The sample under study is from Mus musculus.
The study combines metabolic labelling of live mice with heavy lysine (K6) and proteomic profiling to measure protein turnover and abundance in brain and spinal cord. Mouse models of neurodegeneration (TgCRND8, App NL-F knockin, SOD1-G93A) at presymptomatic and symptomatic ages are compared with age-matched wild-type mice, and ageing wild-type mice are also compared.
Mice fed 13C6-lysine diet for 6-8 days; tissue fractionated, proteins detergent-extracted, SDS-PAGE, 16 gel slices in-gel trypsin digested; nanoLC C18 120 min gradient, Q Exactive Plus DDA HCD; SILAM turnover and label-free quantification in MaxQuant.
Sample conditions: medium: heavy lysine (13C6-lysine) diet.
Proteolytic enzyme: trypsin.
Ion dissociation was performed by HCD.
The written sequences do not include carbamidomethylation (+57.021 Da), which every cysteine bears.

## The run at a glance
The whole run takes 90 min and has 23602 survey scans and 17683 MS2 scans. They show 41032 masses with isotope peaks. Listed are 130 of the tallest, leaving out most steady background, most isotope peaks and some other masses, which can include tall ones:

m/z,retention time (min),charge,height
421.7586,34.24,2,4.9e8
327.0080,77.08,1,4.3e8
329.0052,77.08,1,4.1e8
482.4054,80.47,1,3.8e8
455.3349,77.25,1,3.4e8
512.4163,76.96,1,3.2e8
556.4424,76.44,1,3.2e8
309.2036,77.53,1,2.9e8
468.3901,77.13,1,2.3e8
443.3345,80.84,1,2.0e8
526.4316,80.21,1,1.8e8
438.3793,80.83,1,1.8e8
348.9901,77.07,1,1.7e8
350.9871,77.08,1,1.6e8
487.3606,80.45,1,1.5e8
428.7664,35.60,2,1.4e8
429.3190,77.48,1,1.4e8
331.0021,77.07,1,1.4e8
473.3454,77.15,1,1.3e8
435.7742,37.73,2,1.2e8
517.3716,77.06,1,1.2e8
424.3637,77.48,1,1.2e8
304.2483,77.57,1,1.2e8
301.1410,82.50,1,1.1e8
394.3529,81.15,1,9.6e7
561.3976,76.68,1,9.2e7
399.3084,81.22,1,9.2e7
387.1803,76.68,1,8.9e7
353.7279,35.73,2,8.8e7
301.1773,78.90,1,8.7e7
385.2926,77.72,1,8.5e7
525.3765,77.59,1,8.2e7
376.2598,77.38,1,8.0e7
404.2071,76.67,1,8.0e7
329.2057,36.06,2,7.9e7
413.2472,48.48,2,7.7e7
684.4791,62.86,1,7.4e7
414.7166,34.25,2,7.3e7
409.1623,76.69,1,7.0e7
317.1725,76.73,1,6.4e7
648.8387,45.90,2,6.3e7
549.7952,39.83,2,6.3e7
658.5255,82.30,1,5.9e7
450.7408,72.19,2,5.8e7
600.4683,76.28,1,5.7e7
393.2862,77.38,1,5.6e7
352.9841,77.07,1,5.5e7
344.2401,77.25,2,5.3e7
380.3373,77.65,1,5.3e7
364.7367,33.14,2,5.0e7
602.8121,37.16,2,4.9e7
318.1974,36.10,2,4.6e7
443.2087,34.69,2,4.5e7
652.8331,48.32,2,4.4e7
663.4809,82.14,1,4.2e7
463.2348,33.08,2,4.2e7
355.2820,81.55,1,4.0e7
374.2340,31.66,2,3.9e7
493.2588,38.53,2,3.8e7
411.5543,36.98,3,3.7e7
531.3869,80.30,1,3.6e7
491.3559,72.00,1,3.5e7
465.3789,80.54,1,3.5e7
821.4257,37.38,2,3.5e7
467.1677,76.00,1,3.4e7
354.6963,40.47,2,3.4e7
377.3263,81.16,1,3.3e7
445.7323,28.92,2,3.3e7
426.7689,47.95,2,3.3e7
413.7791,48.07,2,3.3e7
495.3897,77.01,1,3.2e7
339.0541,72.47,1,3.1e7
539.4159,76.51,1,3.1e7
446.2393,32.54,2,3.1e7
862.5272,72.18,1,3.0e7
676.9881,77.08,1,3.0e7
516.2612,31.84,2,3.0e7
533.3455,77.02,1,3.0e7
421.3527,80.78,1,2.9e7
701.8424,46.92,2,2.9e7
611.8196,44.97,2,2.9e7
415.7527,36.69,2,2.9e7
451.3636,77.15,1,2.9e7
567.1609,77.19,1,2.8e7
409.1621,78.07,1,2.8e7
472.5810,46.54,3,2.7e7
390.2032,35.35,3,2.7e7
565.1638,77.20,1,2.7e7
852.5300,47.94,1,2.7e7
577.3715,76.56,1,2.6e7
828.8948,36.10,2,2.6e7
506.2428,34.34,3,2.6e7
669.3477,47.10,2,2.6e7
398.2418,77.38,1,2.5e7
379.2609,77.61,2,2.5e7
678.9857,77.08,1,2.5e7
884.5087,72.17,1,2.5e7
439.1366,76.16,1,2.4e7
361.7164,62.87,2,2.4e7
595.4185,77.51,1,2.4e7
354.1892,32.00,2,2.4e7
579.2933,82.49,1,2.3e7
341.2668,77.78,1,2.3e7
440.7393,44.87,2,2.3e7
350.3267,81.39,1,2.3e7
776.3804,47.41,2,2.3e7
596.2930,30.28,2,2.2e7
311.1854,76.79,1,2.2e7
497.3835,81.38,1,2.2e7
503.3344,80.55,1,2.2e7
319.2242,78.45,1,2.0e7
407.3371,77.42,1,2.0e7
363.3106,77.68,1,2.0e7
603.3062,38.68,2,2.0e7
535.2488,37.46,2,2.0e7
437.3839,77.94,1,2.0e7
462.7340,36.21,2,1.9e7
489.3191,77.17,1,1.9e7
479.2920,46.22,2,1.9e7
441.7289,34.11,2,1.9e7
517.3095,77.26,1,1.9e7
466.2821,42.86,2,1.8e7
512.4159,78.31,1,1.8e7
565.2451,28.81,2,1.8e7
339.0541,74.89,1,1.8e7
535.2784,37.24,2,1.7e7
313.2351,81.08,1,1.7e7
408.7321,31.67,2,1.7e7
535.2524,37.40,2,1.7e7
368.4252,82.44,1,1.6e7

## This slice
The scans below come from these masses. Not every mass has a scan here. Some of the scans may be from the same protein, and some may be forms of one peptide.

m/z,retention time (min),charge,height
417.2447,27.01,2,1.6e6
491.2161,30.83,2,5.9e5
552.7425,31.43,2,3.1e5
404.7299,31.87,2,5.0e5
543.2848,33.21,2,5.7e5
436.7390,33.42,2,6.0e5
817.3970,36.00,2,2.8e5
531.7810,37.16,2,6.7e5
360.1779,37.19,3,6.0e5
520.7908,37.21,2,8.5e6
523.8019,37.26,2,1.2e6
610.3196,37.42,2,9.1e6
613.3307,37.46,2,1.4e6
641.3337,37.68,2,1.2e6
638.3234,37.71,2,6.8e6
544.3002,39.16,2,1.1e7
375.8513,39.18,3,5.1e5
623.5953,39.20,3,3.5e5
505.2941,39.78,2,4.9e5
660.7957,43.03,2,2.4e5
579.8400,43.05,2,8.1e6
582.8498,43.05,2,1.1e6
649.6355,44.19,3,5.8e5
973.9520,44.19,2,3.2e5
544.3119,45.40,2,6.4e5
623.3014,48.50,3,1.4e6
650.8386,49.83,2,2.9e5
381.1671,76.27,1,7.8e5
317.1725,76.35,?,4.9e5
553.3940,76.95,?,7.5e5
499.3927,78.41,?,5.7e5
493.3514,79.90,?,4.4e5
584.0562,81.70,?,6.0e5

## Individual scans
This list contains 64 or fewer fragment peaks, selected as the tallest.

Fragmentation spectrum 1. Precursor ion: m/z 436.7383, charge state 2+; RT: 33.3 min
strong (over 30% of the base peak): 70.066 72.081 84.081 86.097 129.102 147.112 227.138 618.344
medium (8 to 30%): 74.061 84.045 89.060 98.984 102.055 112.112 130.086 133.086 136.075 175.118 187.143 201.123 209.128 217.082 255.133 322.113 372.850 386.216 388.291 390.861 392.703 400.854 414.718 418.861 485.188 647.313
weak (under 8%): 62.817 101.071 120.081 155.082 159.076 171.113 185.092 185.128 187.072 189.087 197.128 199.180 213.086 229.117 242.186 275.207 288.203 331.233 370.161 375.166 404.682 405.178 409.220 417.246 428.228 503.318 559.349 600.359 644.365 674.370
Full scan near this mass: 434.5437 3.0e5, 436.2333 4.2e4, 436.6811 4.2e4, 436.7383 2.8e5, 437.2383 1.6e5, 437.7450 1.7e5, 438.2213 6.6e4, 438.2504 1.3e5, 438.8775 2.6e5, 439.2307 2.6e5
Leading candidate: [Delta:H(2)C(2)]-DLDDLKK [moderate, 80%]
What each peak is: 84.081 = K-NH3 immonium; 86.097 = L/I immonium; 129.102 = y1-H2O; 130.086 = y1-NH3; 147.112 = y1; 227.138 = a2; 255.133 = b2; 275.207 = y2; 370.161 = b3; 388.291 = y3; 428.228 = prec-NH3^2; 485.188 = b4; 503.318 = y4; 618.344 = y5

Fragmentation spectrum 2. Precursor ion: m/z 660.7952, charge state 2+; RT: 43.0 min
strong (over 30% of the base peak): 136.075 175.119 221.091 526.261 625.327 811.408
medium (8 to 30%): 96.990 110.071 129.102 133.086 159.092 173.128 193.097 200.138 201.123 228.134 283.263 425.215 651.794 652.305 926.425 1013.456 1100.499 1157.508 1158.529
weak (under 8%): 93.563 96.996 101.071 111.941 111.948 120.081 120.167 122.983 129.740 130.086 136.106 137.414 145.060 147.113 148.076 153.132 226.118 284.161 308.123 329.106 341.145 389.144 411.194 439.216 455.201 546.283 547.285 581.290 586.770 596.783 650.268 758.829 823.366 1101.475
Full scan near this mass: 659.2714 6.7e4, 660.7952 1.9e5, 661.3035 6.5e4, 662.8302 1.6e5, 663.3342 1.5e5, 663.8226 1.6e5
Leading candidate: YGSSDWVTSYR [very strong, 99%]
What each peak is: 136.075 = Y immonium; 145.060 = GS internal; 159.092 = W immonium; 173.128 = VT-CO internal; 175.119 = y1; 193.097 = a2; 201.123 = VT internal; 221.091 = b2; 308.123 = b3; 389.144 = SDW internal; 425.215 = y3; 455.201 = y7-NH3^2; 526.261 = y4; 625.327 = y5; 651.794 = prec-H2O^2; 811.408 = y6; 926.425 = y7; 1013.456 = y8; 1100.499 = y9; 1157.508 = y10

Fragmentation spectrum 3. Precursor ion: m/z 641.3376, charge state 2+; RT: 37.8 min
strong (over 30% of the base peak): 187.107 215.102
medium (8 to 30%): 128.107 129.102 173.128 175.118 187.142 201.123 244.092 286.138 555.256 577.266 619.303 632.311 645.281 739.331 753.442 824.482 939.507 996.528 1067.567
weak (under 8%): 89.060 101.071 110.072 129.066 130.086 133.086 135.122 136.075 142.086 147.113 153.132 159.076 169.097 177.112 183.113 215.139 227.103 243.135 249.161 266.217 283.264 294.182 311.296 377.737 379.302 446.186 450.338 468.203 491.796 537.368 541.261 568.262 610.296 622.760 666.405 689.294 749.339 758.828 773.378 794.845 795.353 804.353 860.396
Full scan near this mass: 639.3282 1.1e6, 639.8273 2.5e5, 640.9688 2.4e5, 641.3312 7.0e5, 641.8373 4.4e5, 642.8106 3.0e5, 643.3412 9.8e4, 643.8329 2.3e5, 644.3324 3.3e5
Leading candidate: DVAGDASESALLK[Label:13C(6)] [very strong, 99%]
What each peak is: 101.071 = AG-CO internal; 129.066 = AG internal; 135.122 = y1-H2O; 153.132 = y1; 159.076 = AS internal; 187.107 = a2; 215.102 = b2; 244.092 = AGD internal; 266.217 = y2; 286.138 = b3; 379.302 = y3; 450.338 = y4; 537.368 = y5; 666.405 = y6; 753.442 = y7; 824.482 = y8; 939.507 = y9; 996.528 = y10; 1067.567 = y11

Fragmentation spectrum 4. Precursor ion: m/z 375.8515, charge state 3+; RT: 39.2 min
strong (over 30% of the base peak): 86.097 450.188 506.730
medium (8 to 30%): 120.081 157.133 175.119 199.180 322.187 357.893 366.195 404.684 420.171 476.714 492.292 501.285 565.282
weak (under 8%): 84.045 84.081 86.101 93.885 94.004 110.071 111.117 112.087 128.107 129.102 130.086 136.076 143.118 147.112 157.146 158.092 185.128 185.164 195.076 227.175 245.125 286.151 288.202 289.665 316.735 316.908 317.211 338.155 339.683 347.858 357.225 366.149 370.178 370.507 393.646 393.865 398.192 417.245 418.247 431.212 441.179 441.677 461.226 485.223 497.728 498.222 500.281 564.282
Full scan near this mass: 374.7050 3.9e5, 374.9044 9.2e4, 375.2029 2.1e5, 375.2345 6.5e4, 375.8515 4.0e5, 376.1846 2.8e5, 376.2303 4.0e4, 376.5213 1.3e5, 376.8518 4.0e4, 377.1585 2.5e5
Leading candidate: LIIVEGCQR with a calcium ion in place of two protons (+37.947 Da) (unlocalised) [strong, 85%]
What each peak is: 84.045 = Q-NH3 immonium; 86.097 = L/I immonium; 112.087 = R-NH3 immonium; 158.092 = y1-NH3; 175.119 = y1; 199.180 = a2; 227.175 = b2; 286.151 = y2-NH3; 338.155 = y8^3; 370.178 = prec-NH3^3; 393.646 = y6^2; 441.179 = y7-H2O^2; 441.677 = y7-NH3^2; 450.188 = y7^2; 497.728 = y8-H2O^2; 498.222 = y8-NH3^2; 506.730 = y8^2

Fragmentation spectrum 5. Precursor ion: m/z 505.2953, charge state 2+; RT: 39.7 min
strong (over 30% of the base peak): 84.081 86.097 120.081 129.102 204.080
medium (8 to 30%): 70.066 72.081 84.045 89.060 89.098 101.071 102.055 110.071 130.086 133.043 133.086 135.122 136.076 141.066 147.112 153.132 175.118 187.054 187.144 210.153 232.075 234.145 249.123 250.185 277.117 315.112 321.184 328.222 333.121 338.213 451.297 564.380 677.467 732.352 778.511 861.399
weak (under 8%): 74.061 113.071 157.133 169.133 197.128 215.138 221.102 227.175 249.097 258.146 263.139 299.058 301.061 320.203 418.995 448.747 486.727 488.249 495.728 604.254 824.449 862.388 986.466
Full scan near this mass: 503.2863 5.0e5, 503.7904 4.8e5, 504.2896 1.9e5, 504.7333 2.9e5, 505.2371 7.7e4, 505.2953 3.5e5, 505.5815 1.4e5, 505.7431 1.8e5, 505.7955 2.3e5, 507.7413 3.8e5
Leading candidate: CATILLQGK[Label:13C(6)] [very strong, 99%]
What each peak is: 74.061 = T immonium; 84.045 = Q-NH3 immonium; 86.097 = L/I immonium; 101.071 = Q immonium; 133.043 = a1; 135.122 = y1-H2O; 153.132 = y1; 204.080 = a2; 210.153 = y2; 232.075 = b2; 315.112 = b3-H2O; 320.203 = y3-H2O; 321.184 = y3-NH3; 328.222 = TIL internal; 333.121 = b3; 338.213 = y3; 451.297 = y4; 564.380 = y5; 677.467 = y6; 778.511 = y7

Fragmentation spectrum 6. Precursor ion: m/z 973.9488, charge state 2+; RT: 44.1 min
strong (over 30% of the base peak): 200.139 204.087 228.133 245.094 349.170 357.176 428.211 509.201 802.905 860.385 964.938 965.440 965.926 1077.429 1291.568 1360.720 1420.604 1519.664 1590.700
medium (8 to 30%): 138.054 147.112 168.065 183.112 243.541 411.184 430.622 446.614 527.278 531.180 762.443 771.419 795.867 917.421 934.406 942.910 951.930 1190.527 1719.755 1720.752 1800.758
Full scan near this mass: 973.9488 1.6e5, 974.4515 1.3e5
Leading candidate: NLEAVETLGSTSTICSDK, carrying a sodium ion in place of a proton (+21.982 Da) at an undetermined site [strong, 90%]
What each peak is: 147.112 = y1; 200.139 = a2; 228.133 = b2; 357.176 = b3; 411.184 = b4-NH3; 428.211 = b4; 527.278 = b5; 531.180 = y4; 795.867 = y15^2; 860.385 = y16^2; 964.938 = prec-H2O^2; 965.440 = prec-NH3^2; 1077.429 = y10; 1190.527 = y11; 1291.568 = y12; 1420.604 = y13; 1519.664 = y14; 1590.700 = y15; 1719.755 = y16; 1720.752 = y16 isotope; 1800.758 = b17

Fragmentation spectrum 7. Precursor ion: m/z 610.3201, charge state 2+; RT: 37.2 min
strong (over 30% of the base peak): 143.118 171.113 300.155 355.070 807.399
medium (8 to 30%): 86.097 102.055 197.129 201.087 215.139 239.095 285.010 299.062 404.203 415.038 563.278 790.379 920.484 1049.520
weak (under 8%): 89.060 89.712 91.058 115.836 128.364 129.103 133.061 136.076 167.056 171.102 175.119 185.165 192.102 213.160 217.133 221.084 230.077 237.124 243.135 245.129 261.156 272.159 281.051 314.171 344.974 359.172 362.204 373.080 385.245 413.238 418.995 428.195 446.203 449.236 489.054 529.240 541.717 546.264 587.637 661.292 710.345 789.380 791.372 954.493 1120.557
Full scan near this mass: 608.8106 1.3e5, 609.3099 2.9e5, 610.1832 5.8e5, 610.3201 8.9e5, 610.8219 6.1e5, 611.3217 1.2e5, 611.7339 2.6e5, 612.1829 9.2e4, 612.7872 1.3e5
Leading candidate: VAEIPFNSTNK [very strong, 99%]
What each peak is: 86.097 = L/I immonium; 102.055 = E immonium; 129.103 = y1-H2O; 143.118 = a2; 171.113 = b2; 201.087 = AE internal; 215.139 = EI-CO internal; 217.133 = PF-CO internal; 243.135 = EI internal; 245.129 = PF internal; 261.156 = y2; 272.159 = a3; 300.155 = b3; 314.171 = AEI internal; 359.172 = PFN internal; 362.204 = y3; 385.245 = a4; 404.203 = y7^2; 413.238 = b4; 446.203 = PFNS internal; 449.236 = y4; 563.278 = y5; 661.292 = PFNSTN internal; 710.345 = y6; 789.380 = y7-H2O; 790.379 = y7-NH3; 807.399 = y7; 920.484 = y8; 1049.520 = y9; 1120.557 = y10

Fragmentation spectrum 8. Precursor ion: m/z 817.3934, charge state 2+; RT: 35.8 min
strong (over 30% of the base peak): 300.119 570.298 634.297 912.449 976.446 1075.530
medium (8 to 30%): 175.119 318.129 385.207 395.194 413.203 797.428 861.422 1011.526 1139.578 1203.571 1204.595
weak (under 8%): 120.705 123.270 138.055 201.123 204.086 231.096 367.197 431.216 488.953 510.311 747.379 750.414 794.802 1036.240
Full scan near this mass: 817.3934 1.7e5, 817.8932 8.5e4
Leading candidate: ETSLQVDNLPQSM[Oxidation]R [very strong, 99%]
What each peak is: 175.119 = y1; 201.123 = SL internal; 231.096 = b2; 300.119 = b3-H2O; 318.129 = b3; 413.203 = b4-H2O; 431.216 = b4; 570.298 = y5-CH4SO; 634.297 = y5; 747.379 = y6; 797.428 = y7-CH4SO; 861.422 = y7; 912.449 = y8-CH4SO; 976.446 = y8; 1011.526 = y9-CH4SO; 1075.530 = y9; 1139.578 = y10-CH4SO; 1203.571 = y10

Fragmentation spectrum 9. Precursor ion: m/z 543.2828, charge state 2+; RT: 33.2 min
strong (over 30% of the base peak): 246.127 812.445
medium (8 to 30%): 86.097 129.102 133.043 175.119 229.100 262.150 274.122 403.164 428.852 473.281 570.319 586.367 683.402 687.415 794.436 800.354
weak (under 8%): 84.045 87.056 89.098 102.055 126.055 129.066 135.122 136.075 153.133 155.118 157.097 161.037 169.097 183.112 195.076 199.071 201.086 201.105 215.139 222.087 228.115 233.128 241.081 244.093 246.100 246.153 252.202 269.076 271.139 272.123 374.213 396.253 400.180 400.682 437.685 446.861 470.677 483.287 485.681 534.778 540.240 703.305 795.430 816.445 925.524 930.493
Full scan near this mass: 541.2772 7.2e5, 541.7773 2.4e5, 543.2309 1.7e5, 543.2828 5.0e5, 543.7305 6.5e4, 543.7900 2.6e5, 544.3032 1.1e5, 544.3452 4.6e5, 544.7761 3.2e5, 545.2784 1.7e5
Leading candidate: CIELSSGSVK[Label:13C(6)] [very strong, 99%]
What each peak is: 84.045 = E-H2O immonium; 86.097 = L/I immonium; 102.055 = E immonium; 133.043 = a1; 135.122 = y1-H2O; 153.133 = y1; 246.127 = a2; 252.202 = y2; 274.122 = b2; 396.253 = y4; 403.164 = b3; 483.287 = y5; 570.319 = y6; 683.402 = y7; 794.436 = y8-H2O; 812.445 = y8; 925.524 = y9

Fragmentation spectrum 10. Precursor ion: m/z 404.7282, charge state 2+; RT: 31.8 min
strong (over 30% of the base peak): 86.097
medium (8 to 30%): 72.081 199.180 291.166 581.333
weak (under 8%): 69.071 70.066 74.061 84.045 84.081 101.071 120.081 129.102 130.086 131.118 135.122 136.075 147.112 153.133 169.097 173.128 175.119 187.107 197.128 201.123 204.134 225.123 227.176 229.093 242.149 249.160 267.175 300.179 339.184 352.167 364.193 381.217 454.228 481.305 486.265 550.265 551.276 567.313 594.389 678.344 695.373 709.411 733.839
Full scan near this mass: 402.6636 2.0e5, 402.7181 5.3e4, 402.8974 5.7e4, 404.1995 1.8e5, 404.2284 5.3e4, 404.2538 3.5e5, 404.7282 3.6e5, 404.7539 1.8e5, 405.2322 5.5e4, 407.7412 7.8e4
Leading candidate: IQIYSGK [strong, 90%]
What each peak is: 84.045 = Q-NH3 immonium; 84.081 = K-NH3 immonium; 86.097 = L/I immonium; 101.071 = Q immonium; 129.102 = y1-H2O; 130.086 = y1-NH3; 136.075 = Y immonium; 147.112 = y1; 187.107 = y2-NH3; 204.134 = y2; 225.123 = b2-NH3; 242.149 = b2; 291.166 = y3; 339.184 = y6-H2O^2; 454.228 = y4; 567.313 = y5; 678.344 = y6-NH3; 695.373 = y6

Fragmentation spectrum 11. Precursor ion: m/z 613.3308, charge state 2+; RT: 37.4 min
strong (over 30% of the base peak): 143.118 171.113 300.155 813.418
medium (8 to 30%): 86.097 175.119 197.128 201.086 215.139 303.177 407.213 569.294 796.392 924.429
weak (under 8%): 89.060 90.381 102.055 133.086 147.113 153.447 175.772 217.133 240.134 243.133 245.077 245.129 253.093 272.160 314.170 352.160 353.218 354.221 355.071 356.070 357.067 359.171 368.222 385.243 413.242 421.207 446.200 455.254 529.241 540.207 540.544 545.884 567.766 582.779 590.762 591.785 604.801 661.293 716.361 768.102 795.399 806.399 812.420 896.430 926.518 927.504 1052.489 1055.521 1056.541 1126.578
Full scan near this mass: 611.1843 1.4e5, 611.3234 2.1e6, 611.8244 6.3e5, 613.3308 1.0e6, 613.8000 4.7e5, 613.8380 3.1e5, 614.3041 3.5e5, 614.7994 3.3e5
Relative to scan 7, this peptide measures about 6.02 Da heavier. Shared peaks include that scan's b2, b3 and b4. Moved by the same mass: scan 7's y3 to 368.222, y4 to 455.254, y5 to 569.294, y6 to 716.361, y7 to 813.418.
Leading candidate: VAEIPFNSTNK[Label:13C(6)] [very strong, 99%]
What each peak is: 86.097 = L/I immonium; 102.055 = E immonium; 143.118 = a2; 171.113 = b2; 201.086 = AE internal; 215.139 = EI-CO internal; 217.133 = PF-CO internal; 243.133 = EI internal; 245.129 = PF internal; 272.160 = a3; 300.155 = b3; 314.170 = AEI internal; 359.171 = PFN internal; 368.222 = y3; 385.243 = a4; 407.213 = y7^2; 413.242 = b4; 446.200 = PFNS internal; 455.254 = y4; 569.294 = y5; 661.293 = PFNSTN internal; 716.361 = y6; 796.392 = y7-NH3; 813.418 = y7; 1055.521 = b10-H2O; 1126.578 = y10

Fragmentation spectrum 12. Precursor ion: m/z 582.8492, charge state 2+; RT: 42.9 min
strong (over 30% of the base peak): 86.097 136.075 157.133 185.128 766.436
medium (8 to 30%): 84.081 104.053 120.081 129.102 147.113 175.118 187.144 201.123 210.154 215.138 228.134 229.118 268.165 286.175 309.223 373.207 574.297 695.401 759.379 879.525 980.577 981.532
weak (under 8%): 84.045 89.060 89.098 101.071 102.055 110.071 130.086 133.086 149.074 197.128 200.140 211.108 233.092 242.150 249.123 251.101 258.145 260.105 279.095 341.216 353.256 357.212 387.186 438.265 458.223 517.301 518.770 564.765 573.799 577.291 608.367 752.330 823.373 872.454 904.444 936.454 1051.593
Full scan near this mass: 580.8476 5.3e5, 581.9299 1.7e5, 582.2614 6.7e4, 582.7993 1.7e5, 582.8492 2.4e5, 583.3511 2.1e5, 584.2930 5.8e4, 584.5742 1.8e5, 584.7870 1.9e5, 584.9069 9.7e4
Leading candidate: IATLASGLEVGK[Label:13C(6)] [very strong, 99%]
What each peak is: 84.045 = E-H2O immonium; 86.097 = L/I immonium; 102.055 = E immonium; 157.133 = a2; 185.128 = b2; 187.144 = TL-CO internal; 197.128 = TL-H2O internal; 201.123 = EV-CO internal; 210.154 = y2; 211.108 = EV-H2O internal; 215.138 = TL internal; 229.118 = EV internal; 258.145 = SGL internal; 268.165 = b3-H2O; 286.175 = b3; 309.223 = y3; 357.212 = ATLA internal; 373.207 = TLAS internal; 387.186 = SGLE internal; 438.265 = y4; 517.301 = y11-H2O^2; 608.367 = y6; 695.401 = y7; 766.436 = y8; 879.525 = y9; 980.577 = y10; 1051.593 = y11

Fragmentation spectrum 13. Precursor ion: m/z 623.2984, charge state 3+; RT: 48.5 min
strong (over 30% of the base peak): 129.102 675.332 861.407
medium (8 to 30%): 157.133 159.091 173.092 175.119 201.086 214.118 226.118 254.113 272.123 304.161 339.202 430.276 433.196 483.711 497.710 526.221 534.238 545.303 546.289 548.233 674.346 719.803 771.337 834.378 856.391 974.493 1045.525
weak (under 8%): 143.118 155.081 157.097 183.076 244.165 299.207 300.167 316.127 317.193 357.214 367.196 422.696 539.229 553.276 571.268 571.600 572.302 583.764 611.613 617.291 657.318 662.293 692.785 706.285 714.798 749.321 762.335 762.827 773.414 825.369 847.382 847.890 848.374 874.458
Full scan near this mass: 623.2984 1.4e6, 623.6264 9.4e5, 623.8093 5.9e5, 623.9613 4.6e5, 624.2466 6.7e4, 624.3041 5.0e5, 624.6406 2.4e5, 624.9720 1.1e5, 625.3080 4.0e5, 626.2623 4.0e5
Leading candidate: GVGIISEGNETVEDIAAR plus a potassium ion in place of a proton (+37.956 Da), site not determined [strong, 90%]
What each peak is: 129.102 = a2; 157.097 = b2; 175.119 = y1; 214.118 = b3; 300.167 = y3-NH3; 317.193 = y3; 430.276 = y4; 545.303 = y5; 571.268 = y16^3; 571.600 = y16^3 isotope; 617.291 = prec-H2O^3; 657.318 = y6-NH3; 674.346 = y6; 706.285 = y13-NH3^2; 714.798 = y13^2; 762.335 = y14-H2O^2; 762.827 = y14-NH3^2; 771.337 = y14^2; 773.414 = y7; 847.890 = y16-NH3^2; 856.391 = y16^2; 874.458 = y8

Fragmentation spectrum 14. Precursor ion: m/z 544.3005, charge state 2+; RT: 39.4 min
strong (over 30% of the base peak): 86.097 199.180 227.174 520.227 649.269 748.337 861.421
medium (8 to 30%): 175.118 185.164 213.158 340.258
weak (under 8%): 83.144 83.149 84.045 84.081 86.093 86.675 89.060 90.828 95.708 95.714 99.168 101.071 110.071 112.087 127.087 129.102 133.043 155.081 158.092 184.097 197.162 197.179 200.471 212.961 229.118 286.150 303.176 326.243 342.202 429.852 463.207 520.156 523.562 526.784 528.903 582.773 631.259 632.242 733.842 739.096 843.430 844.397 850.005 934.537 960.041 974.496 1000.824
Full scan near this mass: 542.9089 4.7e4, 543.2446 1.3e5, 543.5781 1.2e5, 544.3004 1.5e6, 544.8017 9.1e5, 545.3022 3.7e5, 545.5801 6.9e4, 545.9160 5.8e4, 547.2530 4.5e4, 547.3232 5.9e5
Leading candidate: LIIVEGCQR [very strong, 99%]
What each peak is: 84.045 = E-H2O immonium; 86.097 = L/I immonium; 101.071 = Q immonium; 112.087 = R-NH3 immonium; 133.043 = C(cam) immonium; 158.092 = y1-NH3; 175.118 = y1; 185.164 = IV-CO internal; 199.180 = a2; 213.158 = IV internal; 227.174 = b2; 229.118 = VE internal; 286.150 = y2-NH3; 303.176 = y2; 326.243 = IIV internal; 340.258 = b3; 342.202 = IVE internal; 463.207 = y3; 520.227 = y4; 631.259 = y5-H2O; 632.242 = y5-NH3; 649.269 = y5; 748.337 = y6; 844.397 = y7-NH3; 861.421 = y7; 974.496 = y8

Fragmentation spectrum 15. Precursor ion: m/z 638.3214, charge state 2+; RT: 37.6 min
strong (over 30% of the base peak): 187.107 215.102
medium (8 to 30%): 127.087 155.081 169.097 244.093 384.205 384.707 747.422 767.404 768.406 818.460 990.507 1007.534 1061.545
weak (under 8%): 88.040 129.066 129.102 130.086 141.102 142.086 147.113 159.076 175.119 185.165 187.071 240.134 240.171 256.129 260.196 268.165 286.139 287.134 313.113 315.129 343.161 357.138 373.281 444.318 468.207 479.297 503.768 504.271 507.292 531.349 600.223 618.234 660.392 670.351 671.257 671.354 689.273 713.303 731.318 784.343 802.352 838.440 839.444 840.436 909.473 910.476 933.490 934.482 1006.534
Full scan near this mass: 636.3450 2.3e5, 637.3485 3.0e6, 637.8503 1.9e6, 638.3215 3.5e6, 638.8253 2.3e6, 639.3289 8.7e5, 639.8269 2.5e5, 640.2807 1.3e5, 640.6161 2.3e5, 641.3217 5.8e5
Relative to scan 3, the neutral mass is about 6.03 Da lighter. The peaks in common include scan 3's b2 and b3. Shifted by that mass: scan 3's y5 to 531.349, y7 to 747.422, y8 to 818.460, y9 to 933.490, y10 to 990.507.
Leading candidate: DVAGDASESALLK [very strong, 99%]
What each peak is: 88.040 = a1; 129.066 = AG internal; 129.102 = y1-H2O; 130.086 = y1-NH3; 147.113 = y1; 159.076 = AS internal; 187.071 = DA internal; 187.107 = a2; 215.102 = b2; 244.093 = AGD internal; 260.196 = y2; 286.139 = b3; 315.129 = AGDA internal; 343.161 = b4; 373.281 = y3; 444.318 = y4; 531.349 = y5; 660.392 = y6; 747.422 = y7; 818.460 = y8; 933.490 = y9; 990.507 = y10; 1061.545 = y11
Apparently also in the isolation window: GPLPAAPPTAPER, charge 2, m/z 637.35; its peaks: 155.081 = b2; 175.119 = y1; 268.165 = b3; 507.292 = b6; 670.351 = y6; 767.404 = y7; 838.440 = y8; 909.473 = y9; 1006.534 = y10

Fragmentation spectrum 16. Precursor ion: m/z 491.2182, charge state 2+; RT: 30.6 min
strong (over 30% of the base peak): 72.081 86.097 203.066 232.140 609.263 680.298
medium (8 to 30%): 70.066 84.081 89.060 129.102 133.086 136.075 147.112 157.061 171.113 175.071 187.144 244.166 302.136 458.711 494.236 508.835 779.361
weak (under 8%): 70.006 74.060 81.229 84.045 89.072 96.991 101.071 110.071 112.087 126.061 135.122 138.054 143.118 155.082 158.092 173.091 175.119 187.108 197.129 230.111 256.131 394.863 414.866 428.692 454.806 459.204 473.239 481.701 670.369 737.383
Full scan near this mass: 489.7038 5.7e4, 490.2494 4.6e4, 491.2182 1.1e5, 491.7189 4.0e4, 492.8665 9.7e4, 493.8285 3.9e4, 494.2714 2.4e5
Leading candidate: SDVADFDGR [very strong, 99%]
What each peak is: 72.081 = V immonium; 112.087 = R-NH3 immonium; 143.118 = VA-CO internal; 158.092 = y1-NH3; 171.113 = VA internal; 175.071 = a2; 175.119 = y1; 203.066 = b2; 232.140 = y2; 302.136 = b3; 494.236 = y4; 609.263 = y5; 680.298 = y6; 779.361 = y7

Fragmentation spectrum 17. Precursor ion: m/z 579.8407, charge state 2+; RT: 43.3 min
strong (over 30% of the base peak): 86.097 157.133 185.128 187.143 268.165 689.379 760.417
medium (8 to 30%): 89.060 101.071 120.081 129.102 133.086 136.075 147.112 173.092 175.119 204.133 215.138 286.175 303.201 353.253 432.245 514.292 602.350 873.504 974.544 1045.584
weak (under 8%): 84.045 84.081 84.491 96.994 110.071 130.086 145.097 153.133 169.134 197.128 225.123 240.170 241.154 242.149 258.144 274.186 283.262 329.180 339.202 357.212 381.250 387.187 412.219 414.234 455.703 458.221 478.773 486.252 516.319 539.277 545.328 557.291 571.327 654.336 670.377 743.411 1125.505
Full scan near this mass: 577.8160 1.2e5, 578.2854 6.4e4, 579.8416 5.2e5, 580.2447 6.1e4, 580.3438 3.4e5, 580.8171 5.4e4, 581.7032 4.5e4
Compared with scan 12, this peptide measures about 6.02 Da lighter. The peaks in common include scan 12's b2 and b3. Moved by the same mass: scan 12's y2 to 204.133, y3 to 303.201, y4 to 432.245, y6 to 602.350, y7 to 689.379.
Leading candidate: IATLASGLEVGK [very strong, 99%]
What each peak is: 84.045 = E-H2O immonium; 84.081 = K-NH3 immonium; 86.097 = L/I immonium; 129.102 = y1-H2O; 130.086 = y1-NH3; 145.097 = AT-CO internal; 147.112 = y1; 157.133 = a2; 173.092 = AT internal; 185.128 = b2; 187.143 = TL-CO internal; 197.128 = TL-H2O internal; 204.133 = y2; 215.138 = TL internal; 258.144 = SGL internal; 268.165 = b3-H2O; 286.175 = b3; 303.201 = y3; 329.180 = LASG internal; 357.212 = ATLA internal; 381.250 = b4-H2O; 387.187 = SGLE internal; 414.234 = y4-H2O; 432.245 = y4; 478.773 = y10-H2O^2; 514.292 = y11-H2O^2; 545.328 = y5; 571.327 = prec-NH3^2; 602.350 = y6; 689.379 = y7; 760.417 = y8; 873.504 = y9; 974.544 = y10; 1045.584 = y11

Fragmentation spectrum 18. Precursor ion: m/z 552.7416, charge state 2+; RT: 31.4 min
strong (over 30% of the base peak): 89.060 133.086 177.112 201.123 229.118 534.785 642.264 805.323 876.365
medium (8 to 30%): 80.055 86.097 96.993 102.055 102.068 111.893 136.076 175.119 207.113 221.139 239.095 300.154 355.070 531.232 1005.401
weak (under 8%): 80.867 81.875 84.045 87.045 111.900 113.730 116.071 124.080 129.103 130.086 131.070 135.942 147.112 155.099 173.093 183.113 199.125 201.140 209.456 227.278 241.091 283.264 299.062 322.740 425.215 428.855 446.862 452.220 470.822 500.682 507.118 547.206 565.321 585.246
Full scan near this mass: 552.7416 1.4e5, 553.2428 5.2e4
Leading candidate: VEAYGCSYR [very strong, 99%]
What each peak is: 84.045 = E-H2O immonium; 102.055 = E immonium; 136.076 = Y immonium; 175.119 = y1; 201.123 = a2; 229.118 = b2; 300.154 = b3; 425.215 = y3; 585.246 = y4; 642.264 = y5; 805.323 = y6; 876.365 = y7; 1005.401 = y8

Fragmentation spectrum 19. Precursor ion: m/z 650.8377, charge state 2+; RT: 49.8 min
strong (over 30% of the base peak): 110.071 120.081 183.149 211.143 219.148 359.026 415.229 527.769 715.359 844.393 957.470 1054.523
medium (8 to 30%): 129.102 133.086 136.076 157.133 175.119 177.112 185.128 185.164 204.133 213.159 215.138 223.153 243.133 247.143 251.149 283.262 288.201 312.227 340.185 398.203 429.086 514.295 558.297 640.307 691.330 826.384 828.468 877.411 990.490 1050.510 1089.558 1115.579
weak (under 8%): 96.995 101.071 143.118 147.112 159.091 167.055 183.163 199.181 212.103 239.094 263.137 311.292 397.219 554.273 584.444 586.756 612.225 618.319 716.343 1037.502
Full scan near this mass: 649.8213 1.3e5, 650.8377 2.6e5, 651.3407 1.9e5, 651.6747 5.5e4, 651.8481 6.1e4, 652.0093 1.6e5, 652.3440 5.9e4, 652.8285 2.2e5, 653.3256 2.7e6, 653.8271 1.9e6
Leading candidate: FVPLEWNPNGK [very strong, 99%]
What each peak is: 120.081 = F immonium; 129.102 = y1-H2O; 147.112 = y1; 159.091 = W immonium; 183.149 = PL-CO internal; 204.133 = y2; 211.143 = PL internal; 212.103 = NP internal; 215.138 = LE-CO internal; 219.148 = a2; 243.133 = LE internal; 247.143 = b2; 340.185 = PLE internal; 397.219 = y4-H2O; 398.203 = y4-NH3; 415.229 = y4; 527.769 = y9^2; 640.307 = PLEWN internal; 715.359 = y6; 826.384 = y7-H2O; 844.393 = y7; 957.470 = y8; 1037.502 = y9-NH3; 1054.523 = y9
Apparently also in the isolation window: VIVLWTANTER, charge 2, m/z 651.37; its peaks: 175.119 = y1; 213.159 = b2; 312.227 = b3; 691.330 = y6; 877.411 = y7; 1089.558 = y9

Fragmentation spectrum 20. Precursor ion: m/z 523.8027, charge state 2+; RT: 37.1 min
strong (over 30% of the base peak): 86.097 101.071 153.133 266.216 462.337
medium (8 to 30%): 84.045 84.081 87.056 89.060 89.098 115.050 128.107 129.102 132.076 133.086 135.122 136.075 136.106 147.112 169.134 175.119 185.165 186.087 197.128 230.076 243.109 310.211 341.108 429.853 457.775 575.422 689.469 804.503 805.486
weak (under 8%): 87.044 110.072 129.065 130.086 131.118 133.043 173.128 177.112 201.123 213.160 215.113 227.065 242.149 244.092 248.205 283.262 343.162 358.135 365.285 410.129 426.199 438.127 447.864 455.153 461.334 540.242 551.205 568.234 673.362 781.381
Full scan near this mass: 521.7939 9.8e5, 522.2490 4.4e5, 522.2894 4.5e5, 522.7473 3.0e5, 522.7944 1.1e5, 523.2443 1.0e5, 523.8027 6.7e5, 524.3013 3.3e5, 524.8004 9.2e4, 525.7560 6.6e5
Leading candidate: GGQDNIPVLK[Label:13C(6)] [very strong, 99%]
What each peak is: 84.045 = Q-NH3 immonium; 86.097 = L/I immonium; 87.056 = a2; 101.071 = Q immonium; 115.050 = b2; 135.122 = y1-H2O; 136.106 = y1-NH3; 153.133 = y1; 169.134 = PV-CO internal; 185.165 = VL-CO internal; 186.087 = GQ internal; 197.128 = PV internal; 213.160 = VL internal; 215.113 = a3; 230.076 = DN internal; 243.109 = b3; 244.092 = QD internal; 248.205 = y2-H2O; 266.216 = y2; 310.211 = IPV internal; 341.108 = b4-NH3; 343.162 = DNI internal; 358.135 = b4; 365.285 = y3; 455.153 = b5-NH3; 457.775 = y8-H2O^2; 462.337 = y4; 568.234 = b6-NH3; 575.422 = y5; 689.469 = y6; 781.381 = b8

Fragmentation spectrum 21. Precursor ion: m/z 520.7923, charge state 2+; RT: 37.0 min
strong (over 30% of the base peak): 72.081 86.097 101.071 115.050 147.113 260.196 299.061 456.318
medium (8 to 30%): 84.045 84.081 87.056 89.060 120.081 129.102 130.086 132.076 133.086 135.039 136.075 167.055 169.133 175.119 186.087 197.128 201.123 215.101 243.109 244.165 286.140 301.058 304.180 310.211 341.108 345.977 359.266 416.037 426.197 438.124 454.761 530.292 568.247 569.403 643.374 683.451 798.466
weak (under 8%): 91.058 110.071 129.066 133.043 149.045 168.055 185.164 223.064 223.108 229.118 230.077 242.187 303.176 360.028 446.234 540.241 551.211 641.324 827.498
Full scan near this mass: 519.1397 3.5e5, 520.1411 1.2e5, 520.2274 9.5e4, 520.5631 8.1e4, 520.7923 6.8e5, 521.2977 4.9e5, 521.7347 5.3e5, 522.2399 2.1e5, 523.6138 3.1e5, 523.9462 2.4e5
Compared with scan 20, the neutral mass is about 6.02 Da lighter. The peaks in common include scan 20's b2 and b3. Moved by the same mass: that scan's y1 to 147.113, y2 to 260.196, y3 to 359.266, y4 to 456.318, y5 to 569.403.
Leading candidate: GGQDNIPVLK [very strong, 99%]
What each peak is: 72.081 = V immonium; 84.045 = Q-NH3 immonium; 84.081 = K-NH3 immonium; 86.097 = L/I immonium; 87.056 = a2; 101.071 = Q immonium; 115.050 = b2; 129.102 = y1-H2O; 130.086 = y1-NH3; 147.113 = y1; 169.133 = PV-CO internal; 186.087 = GQ internal; 197.128 = PV internal; 230.077 = DN internal; 242.187 = y2-H2O; 243.109 = b3; 260.196 = y2; 310.211 = IPV internal; 341.108 = b4-NH3; 359.266 = y3; 454.761 = y8-H2O^2; 456.318 = y4; 569.403 = y5; 683.451 = y6; 798.466 = y7
Apparently also in the isolation window: VDALLSAQPK, charge 2, m/z 521.30; its peaks: 215.101 = b2; 244.165 = y2; 286.140 = b3; 530.292 = y5; 643.374 = y6; 827.498 = y8

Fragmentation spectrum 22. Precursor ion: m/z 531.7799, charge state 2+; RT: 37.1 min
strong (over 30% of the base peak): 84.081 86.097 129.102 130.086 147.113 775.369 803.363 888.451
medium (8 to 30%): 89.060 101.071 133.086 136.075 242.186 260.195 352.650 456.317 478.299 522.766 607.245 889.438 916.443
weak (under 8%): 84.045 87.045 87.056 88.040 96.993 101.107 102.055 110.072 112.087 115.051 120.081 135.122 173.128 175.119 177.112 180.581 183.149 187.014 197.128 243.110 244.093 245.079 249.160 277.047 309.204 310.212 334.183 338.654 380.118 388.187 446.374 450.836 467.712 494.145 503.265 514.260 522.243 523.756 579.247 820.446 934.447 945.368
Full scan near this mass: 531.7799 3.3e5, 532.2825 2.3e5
Against scan 21, this peptide measures about 21.98 Da heavier. Recurring here: that scan's b2, b3, y1, y2 and y4. Moved by the same mass: scan 21's y7 to 820.446.
Leading candidate: GGQDNIPVLK plus a sodium ion in place of a proton (+21.982 Da), site not determined [strong, 90%]
What each peak is: 84.045 = Q-NH3 immonium; 84.081 = K-NH3 immonium; 86.097 = L/I immonium; 87.056 = a2; 101.071 = Q immonium; 101.107 = K immonium; 115.051 = b2; 129.102 = y1-H2O; 130.086 = y1-NH3; 147.113 = y1; 197.128 = PV internal; 242.186 = y2-H2O; 243.110 = b3; 260.195 = y2; 310.212 = IPV internal; 380.118 = b4; 456.317 = y4; 503.265 = y9^2; 522.766 = prec-H2O^2; 579.247 = a6; 607.245 = b6; 775.369 = a8; 803.363 = b8; 820.446 = y7; 888.451 = a9; 916.443 = b9

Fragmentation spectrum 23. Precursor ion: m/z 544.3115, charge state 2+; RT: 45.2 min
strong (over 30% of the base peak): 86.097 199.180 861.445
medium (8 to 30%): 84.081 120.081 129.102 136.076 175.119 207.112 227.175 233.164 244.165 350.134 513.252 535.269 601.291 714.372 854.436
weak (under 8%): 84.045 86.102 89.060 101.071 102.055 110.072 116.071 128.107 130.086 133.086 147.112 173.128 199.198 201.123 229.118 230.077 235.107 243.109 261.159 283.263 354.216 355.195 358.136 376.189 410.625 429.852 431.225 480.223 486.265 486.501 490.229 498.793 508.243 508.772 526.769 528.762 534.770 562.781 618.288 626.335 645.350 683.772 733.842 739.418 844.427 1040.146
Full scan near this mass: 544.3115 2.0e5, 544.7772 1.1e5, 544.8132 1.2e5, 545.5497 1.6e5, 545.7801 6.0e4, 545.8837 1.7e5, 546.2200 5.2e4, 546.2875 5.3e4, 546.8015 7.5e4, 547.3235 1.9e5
Leading candidate: LIFIDNQPK [very strong, 99%]
What each peak is: 84.045 = Q-NH3 immonium; 84.081 = K-NH3 immonium; 86.097 = L/I immonium; 101.071 = Q immonium; 120.081 = F immonium; 129.102 = y1-H2O; 130.086 = y1-NH3; 147.112 = y1; 199.180 = a2; 201.123 = ID-CO internal; 227.175 = b2; 229.118 = ID internal; 230.077 = DN internal; 233.164 = IF-CO internal; 243.109 = NQ internal; 244.165 = y2; 261.159 = IF internal; 355.195 = y3-NH3; 358.136 = DNQ internal; 431.225 = y7^2; 486.265 = y4; 490.229 = FIDN internal; 601.291 = y5; 714.372 = y6; 861.445 = y7

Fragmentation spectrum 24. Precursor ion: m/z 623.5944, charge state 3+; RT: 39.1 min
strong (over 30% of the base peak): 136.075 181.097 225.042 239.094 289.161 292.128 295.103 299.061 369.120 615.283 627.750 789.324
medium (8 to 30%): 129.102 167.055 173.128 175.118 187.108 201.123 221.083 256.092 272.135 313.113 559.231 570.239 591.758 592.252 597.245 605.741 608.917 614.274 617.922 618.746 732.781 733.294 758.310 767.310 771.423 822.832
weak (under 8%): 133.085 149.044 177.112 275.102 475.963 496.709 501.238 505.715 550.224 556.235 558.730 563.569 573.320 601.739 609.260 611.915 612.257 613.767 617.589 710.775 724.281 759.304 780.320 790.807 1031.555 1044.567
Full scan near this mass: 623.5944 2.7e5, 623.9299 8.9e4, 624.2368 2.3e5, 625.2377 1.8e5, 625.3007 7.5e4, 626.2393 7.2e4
Leading candidate: YQLSIHETEDPNDNR, carrying a calcium ion in place of two protons (+37.947 Da) at an undetermined site [strong, 90%]
What each peak is: 136.075 = Y immonium; 173.128 = LS-CO internal; 175.118 = y1; 201.123 = LS internal; 272.135 = y2-NH3; 275.102 = b2-NH3; 289.161 = y2; 292.128 = b2; 496.709 = b8-H2O^2; 505.715 = b8^2; 570.239 = b9^2; 615.283 = y5; 617.589 = prec-H2O^3; 617.922 = prec-NH3^3; 618.746 = b10-H2O^2; 627.750 = b10^2; 732.781 = y12^2; 733.294 = b12^2; 780.320 = y13-H2O^2; 789.324 = y13^2; 790.807 = b13^2

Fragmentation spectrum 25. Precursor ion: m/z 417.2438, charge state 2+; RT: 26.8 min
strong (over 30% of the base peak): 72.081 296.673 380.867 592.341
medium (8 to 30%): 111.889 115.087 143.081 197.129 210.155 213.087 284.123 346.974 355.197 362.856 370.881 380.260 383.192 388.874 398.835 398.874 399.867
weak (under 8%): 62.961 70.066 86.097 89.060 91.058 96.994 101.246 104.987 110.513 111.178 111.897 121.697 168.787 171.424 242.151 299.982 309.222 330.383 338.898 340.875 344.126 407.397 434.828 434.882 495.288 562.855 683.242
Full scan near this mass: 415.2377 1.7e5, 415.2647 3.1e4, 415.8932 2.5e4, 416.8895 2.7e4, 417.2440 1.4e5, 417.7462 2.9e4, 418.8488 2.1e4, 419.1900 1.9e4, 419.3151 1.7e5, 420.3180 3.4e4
Leading candidate: AAVPDAVGK[Label:13C(6)] [very strong, 99%]
What each peak is: 70.066 = P immonium; 72.081 = V immonium; 115.087 = a2; 143.081 = b2; 197.129 = VP internal; 210.155 = y2; 213.087 = PD internal; 242.151 = b3; 284.123 = PDA internal; 296.673 = y6^2; 309.222 = y3; 380.260 = y4; 383.192 = AVPD internal; 495.288 = y5; 592.341 = y6

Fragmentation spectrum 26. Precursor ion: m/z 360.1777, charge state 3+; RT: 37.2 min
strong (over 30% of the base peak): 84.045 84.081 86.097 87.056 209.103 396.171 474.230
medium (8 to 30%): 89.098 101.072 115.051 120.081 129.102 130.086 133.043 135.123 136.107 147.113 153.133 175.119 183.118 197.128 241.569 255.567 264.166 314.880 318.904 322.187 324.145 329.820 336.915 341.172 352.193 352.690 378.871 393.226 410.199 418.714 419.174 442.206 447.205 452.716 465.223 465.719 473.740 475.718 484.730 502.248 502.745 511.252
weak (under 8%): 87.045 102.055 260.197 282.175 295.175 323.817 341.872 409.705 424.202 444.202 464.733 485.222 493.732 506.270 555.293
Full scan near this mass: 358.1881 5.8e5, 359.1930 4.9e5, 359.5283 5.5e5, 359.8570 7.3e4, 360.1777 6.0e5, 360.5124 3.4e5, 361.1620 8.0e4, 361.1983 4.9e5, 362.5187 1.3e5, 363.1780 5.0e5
Against scan 21, the neutral mass is about 37.94 Da heavier. Shared peaks include that scan's b2, y1 and y2.
Leading candidate: GGQDNIPVLK + a calcium ion in place of two protons (+37.947 Da) (site open) [strong, 90%]
What each peak is: 84.045 = Q-NH3 immonium; 84.081 = K-NH3 immonium; 86.097 = L/I immonium; 87.056 = a2; 101.072 = Q immonium; 115.051 = b2; 129.102 = y1-H2O; 130.086 = y1-NH3; 147.113 = y1; 260.197 = y2; 341.172 = y9^3; 409.705 = y7-H2O^2; 410.199 = y7-NH3^2; 418.714 = y7^2; 473.740 = y8-H2O^2; 474.230 = y8-NH3^2; 502.248 = y9-H2O^2; 502.745 = y9-NH3^2; 511.252 = y9^2

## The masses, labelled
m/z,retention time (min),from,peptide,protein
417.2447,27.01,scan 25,AAVPDAVGK[Label:13C(6)],Atp1a3 (or a close relative)
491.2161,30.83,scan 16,SDVADFDGR,Cntnap5a (or a close relative)
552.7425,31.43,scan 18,VEAYGCSYR,Cntnap5a
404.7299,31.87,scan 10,IQIYSGK,Cntnap5a
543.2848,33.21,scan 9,CIELSSGSVK[Label:13C(6)],Atp1a3
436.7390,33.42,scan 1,[Delta:H(2)C(2)]-DLDDLKK (uncertain),"Atp1a3 (or a close relative), if the peptide is right"
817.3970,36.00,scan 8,ETSLQVDNLPQSM[Oxidation]R,Cntnap5a (or a close relative)
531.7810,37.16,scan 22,GGQDNIPVLK + a sodium ion in place of a proton (+21.982 Da) (site open),Atp1a3
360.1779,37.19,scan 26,GGQDNIPVLK with a calcium ion in place of two protons (+37.947 Da); the site is not settled,Atp1a3
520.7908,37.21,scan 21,GGQDNIPVLK,Atp1a3
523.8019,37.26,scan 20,GGQDNIPVLK[Label:13C(6)],Atp1a3
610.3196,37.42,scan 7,VAEIPFNSTNK,Atp1a3 (or a close relative)
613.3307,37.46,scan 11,VAEIPFNSTNK[Label:13C(6)],Atp1a3 (or a close relative)
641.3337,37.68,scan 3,DVAGDASESALLK[Label:13C(6)],Atp1a3
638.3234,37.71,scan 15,DVAGDASESALLK,Atp1a3
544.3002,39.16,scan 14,LIIVEGCQR,Atp1a3 (or a close relative)
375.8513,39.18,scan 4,LIIVEGCQR + a calcium ion in place of two protons (+37.947 Da) (site open),Atp1a3 (or a close relative)
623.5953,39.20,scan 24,YQLSIHETEDPNDNR with a calcium ion in place of two protons (+37.947 Da); the site is not settled,Atp1a3
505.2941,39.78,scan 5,CATILLQGK[Label:13C(6)],Atp1a3
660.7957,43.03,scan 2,YGSSDWVTSYR,Cntnap5a (or a close relative)
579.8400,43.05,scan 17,IATLASGLEVGK,Atp1a3
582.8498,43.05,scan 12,IATLASGLEVGK[Label:13C(6)],Atp1a3
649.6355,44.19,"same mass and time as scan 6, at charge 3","NLEAVETLGSTSTICSDK and a sodium ion in place of a proton (+21.982 Da), position not fixed by the fragments",Atp1a3 (or a close relative)
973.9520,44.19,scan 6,"NLEAVETLGSTSTICSDK plus a sodium ion in place of a proton (+21.982 Da), site not determined",Atp1a3 (or a close relative)
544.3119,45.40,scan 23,LIFIDNQPK,Cntnap5a (or a close relative)
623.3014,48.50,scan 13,"GVGIISEGNETVEDIAAR, carrying a potassium ion in place of a proton (+37.956 Da) at an undetermined site",Atp1a3 (or a close relative)
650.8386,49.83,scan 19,FVPLEWNPNGK,Cntnap5a (or a close relative)
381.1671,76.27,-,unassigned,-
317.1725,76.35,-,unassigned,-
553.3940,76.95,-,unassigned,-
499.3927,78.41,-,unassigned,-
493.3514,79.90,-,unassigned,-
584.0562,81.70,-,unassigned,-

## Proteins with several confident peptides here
- Scans 2, 8, 10, 16, 18, 19 and 23: 7 peptides of Contactin-associated protein like 5-1 (Cntnap5a, Q0V8T9). These scans cover residues 97-107, 154-164, 169-186, 480-486, 515-523 and 885-898 of its 1304 residues. 5 of the peptides could also come from a close relative.
- Scans 3, 4, 5, 6, 7, 9, 11, 12, 13, 14, 15, 17, 20, 21, 22, 24, 25 and 26: 11 peptides of Sodium/potassium-transporting ATPase subunit alpha-3 (Atp1a3, Q6PIC6). These scans cover residues 260-271, 350-367, 425-434, 436-458, 467-492, 508-516, 587-595, 620-637 and 689-697 of its 1013 residues. 5 of the peptides could also come from a close relative. Scan 1 may belong here too.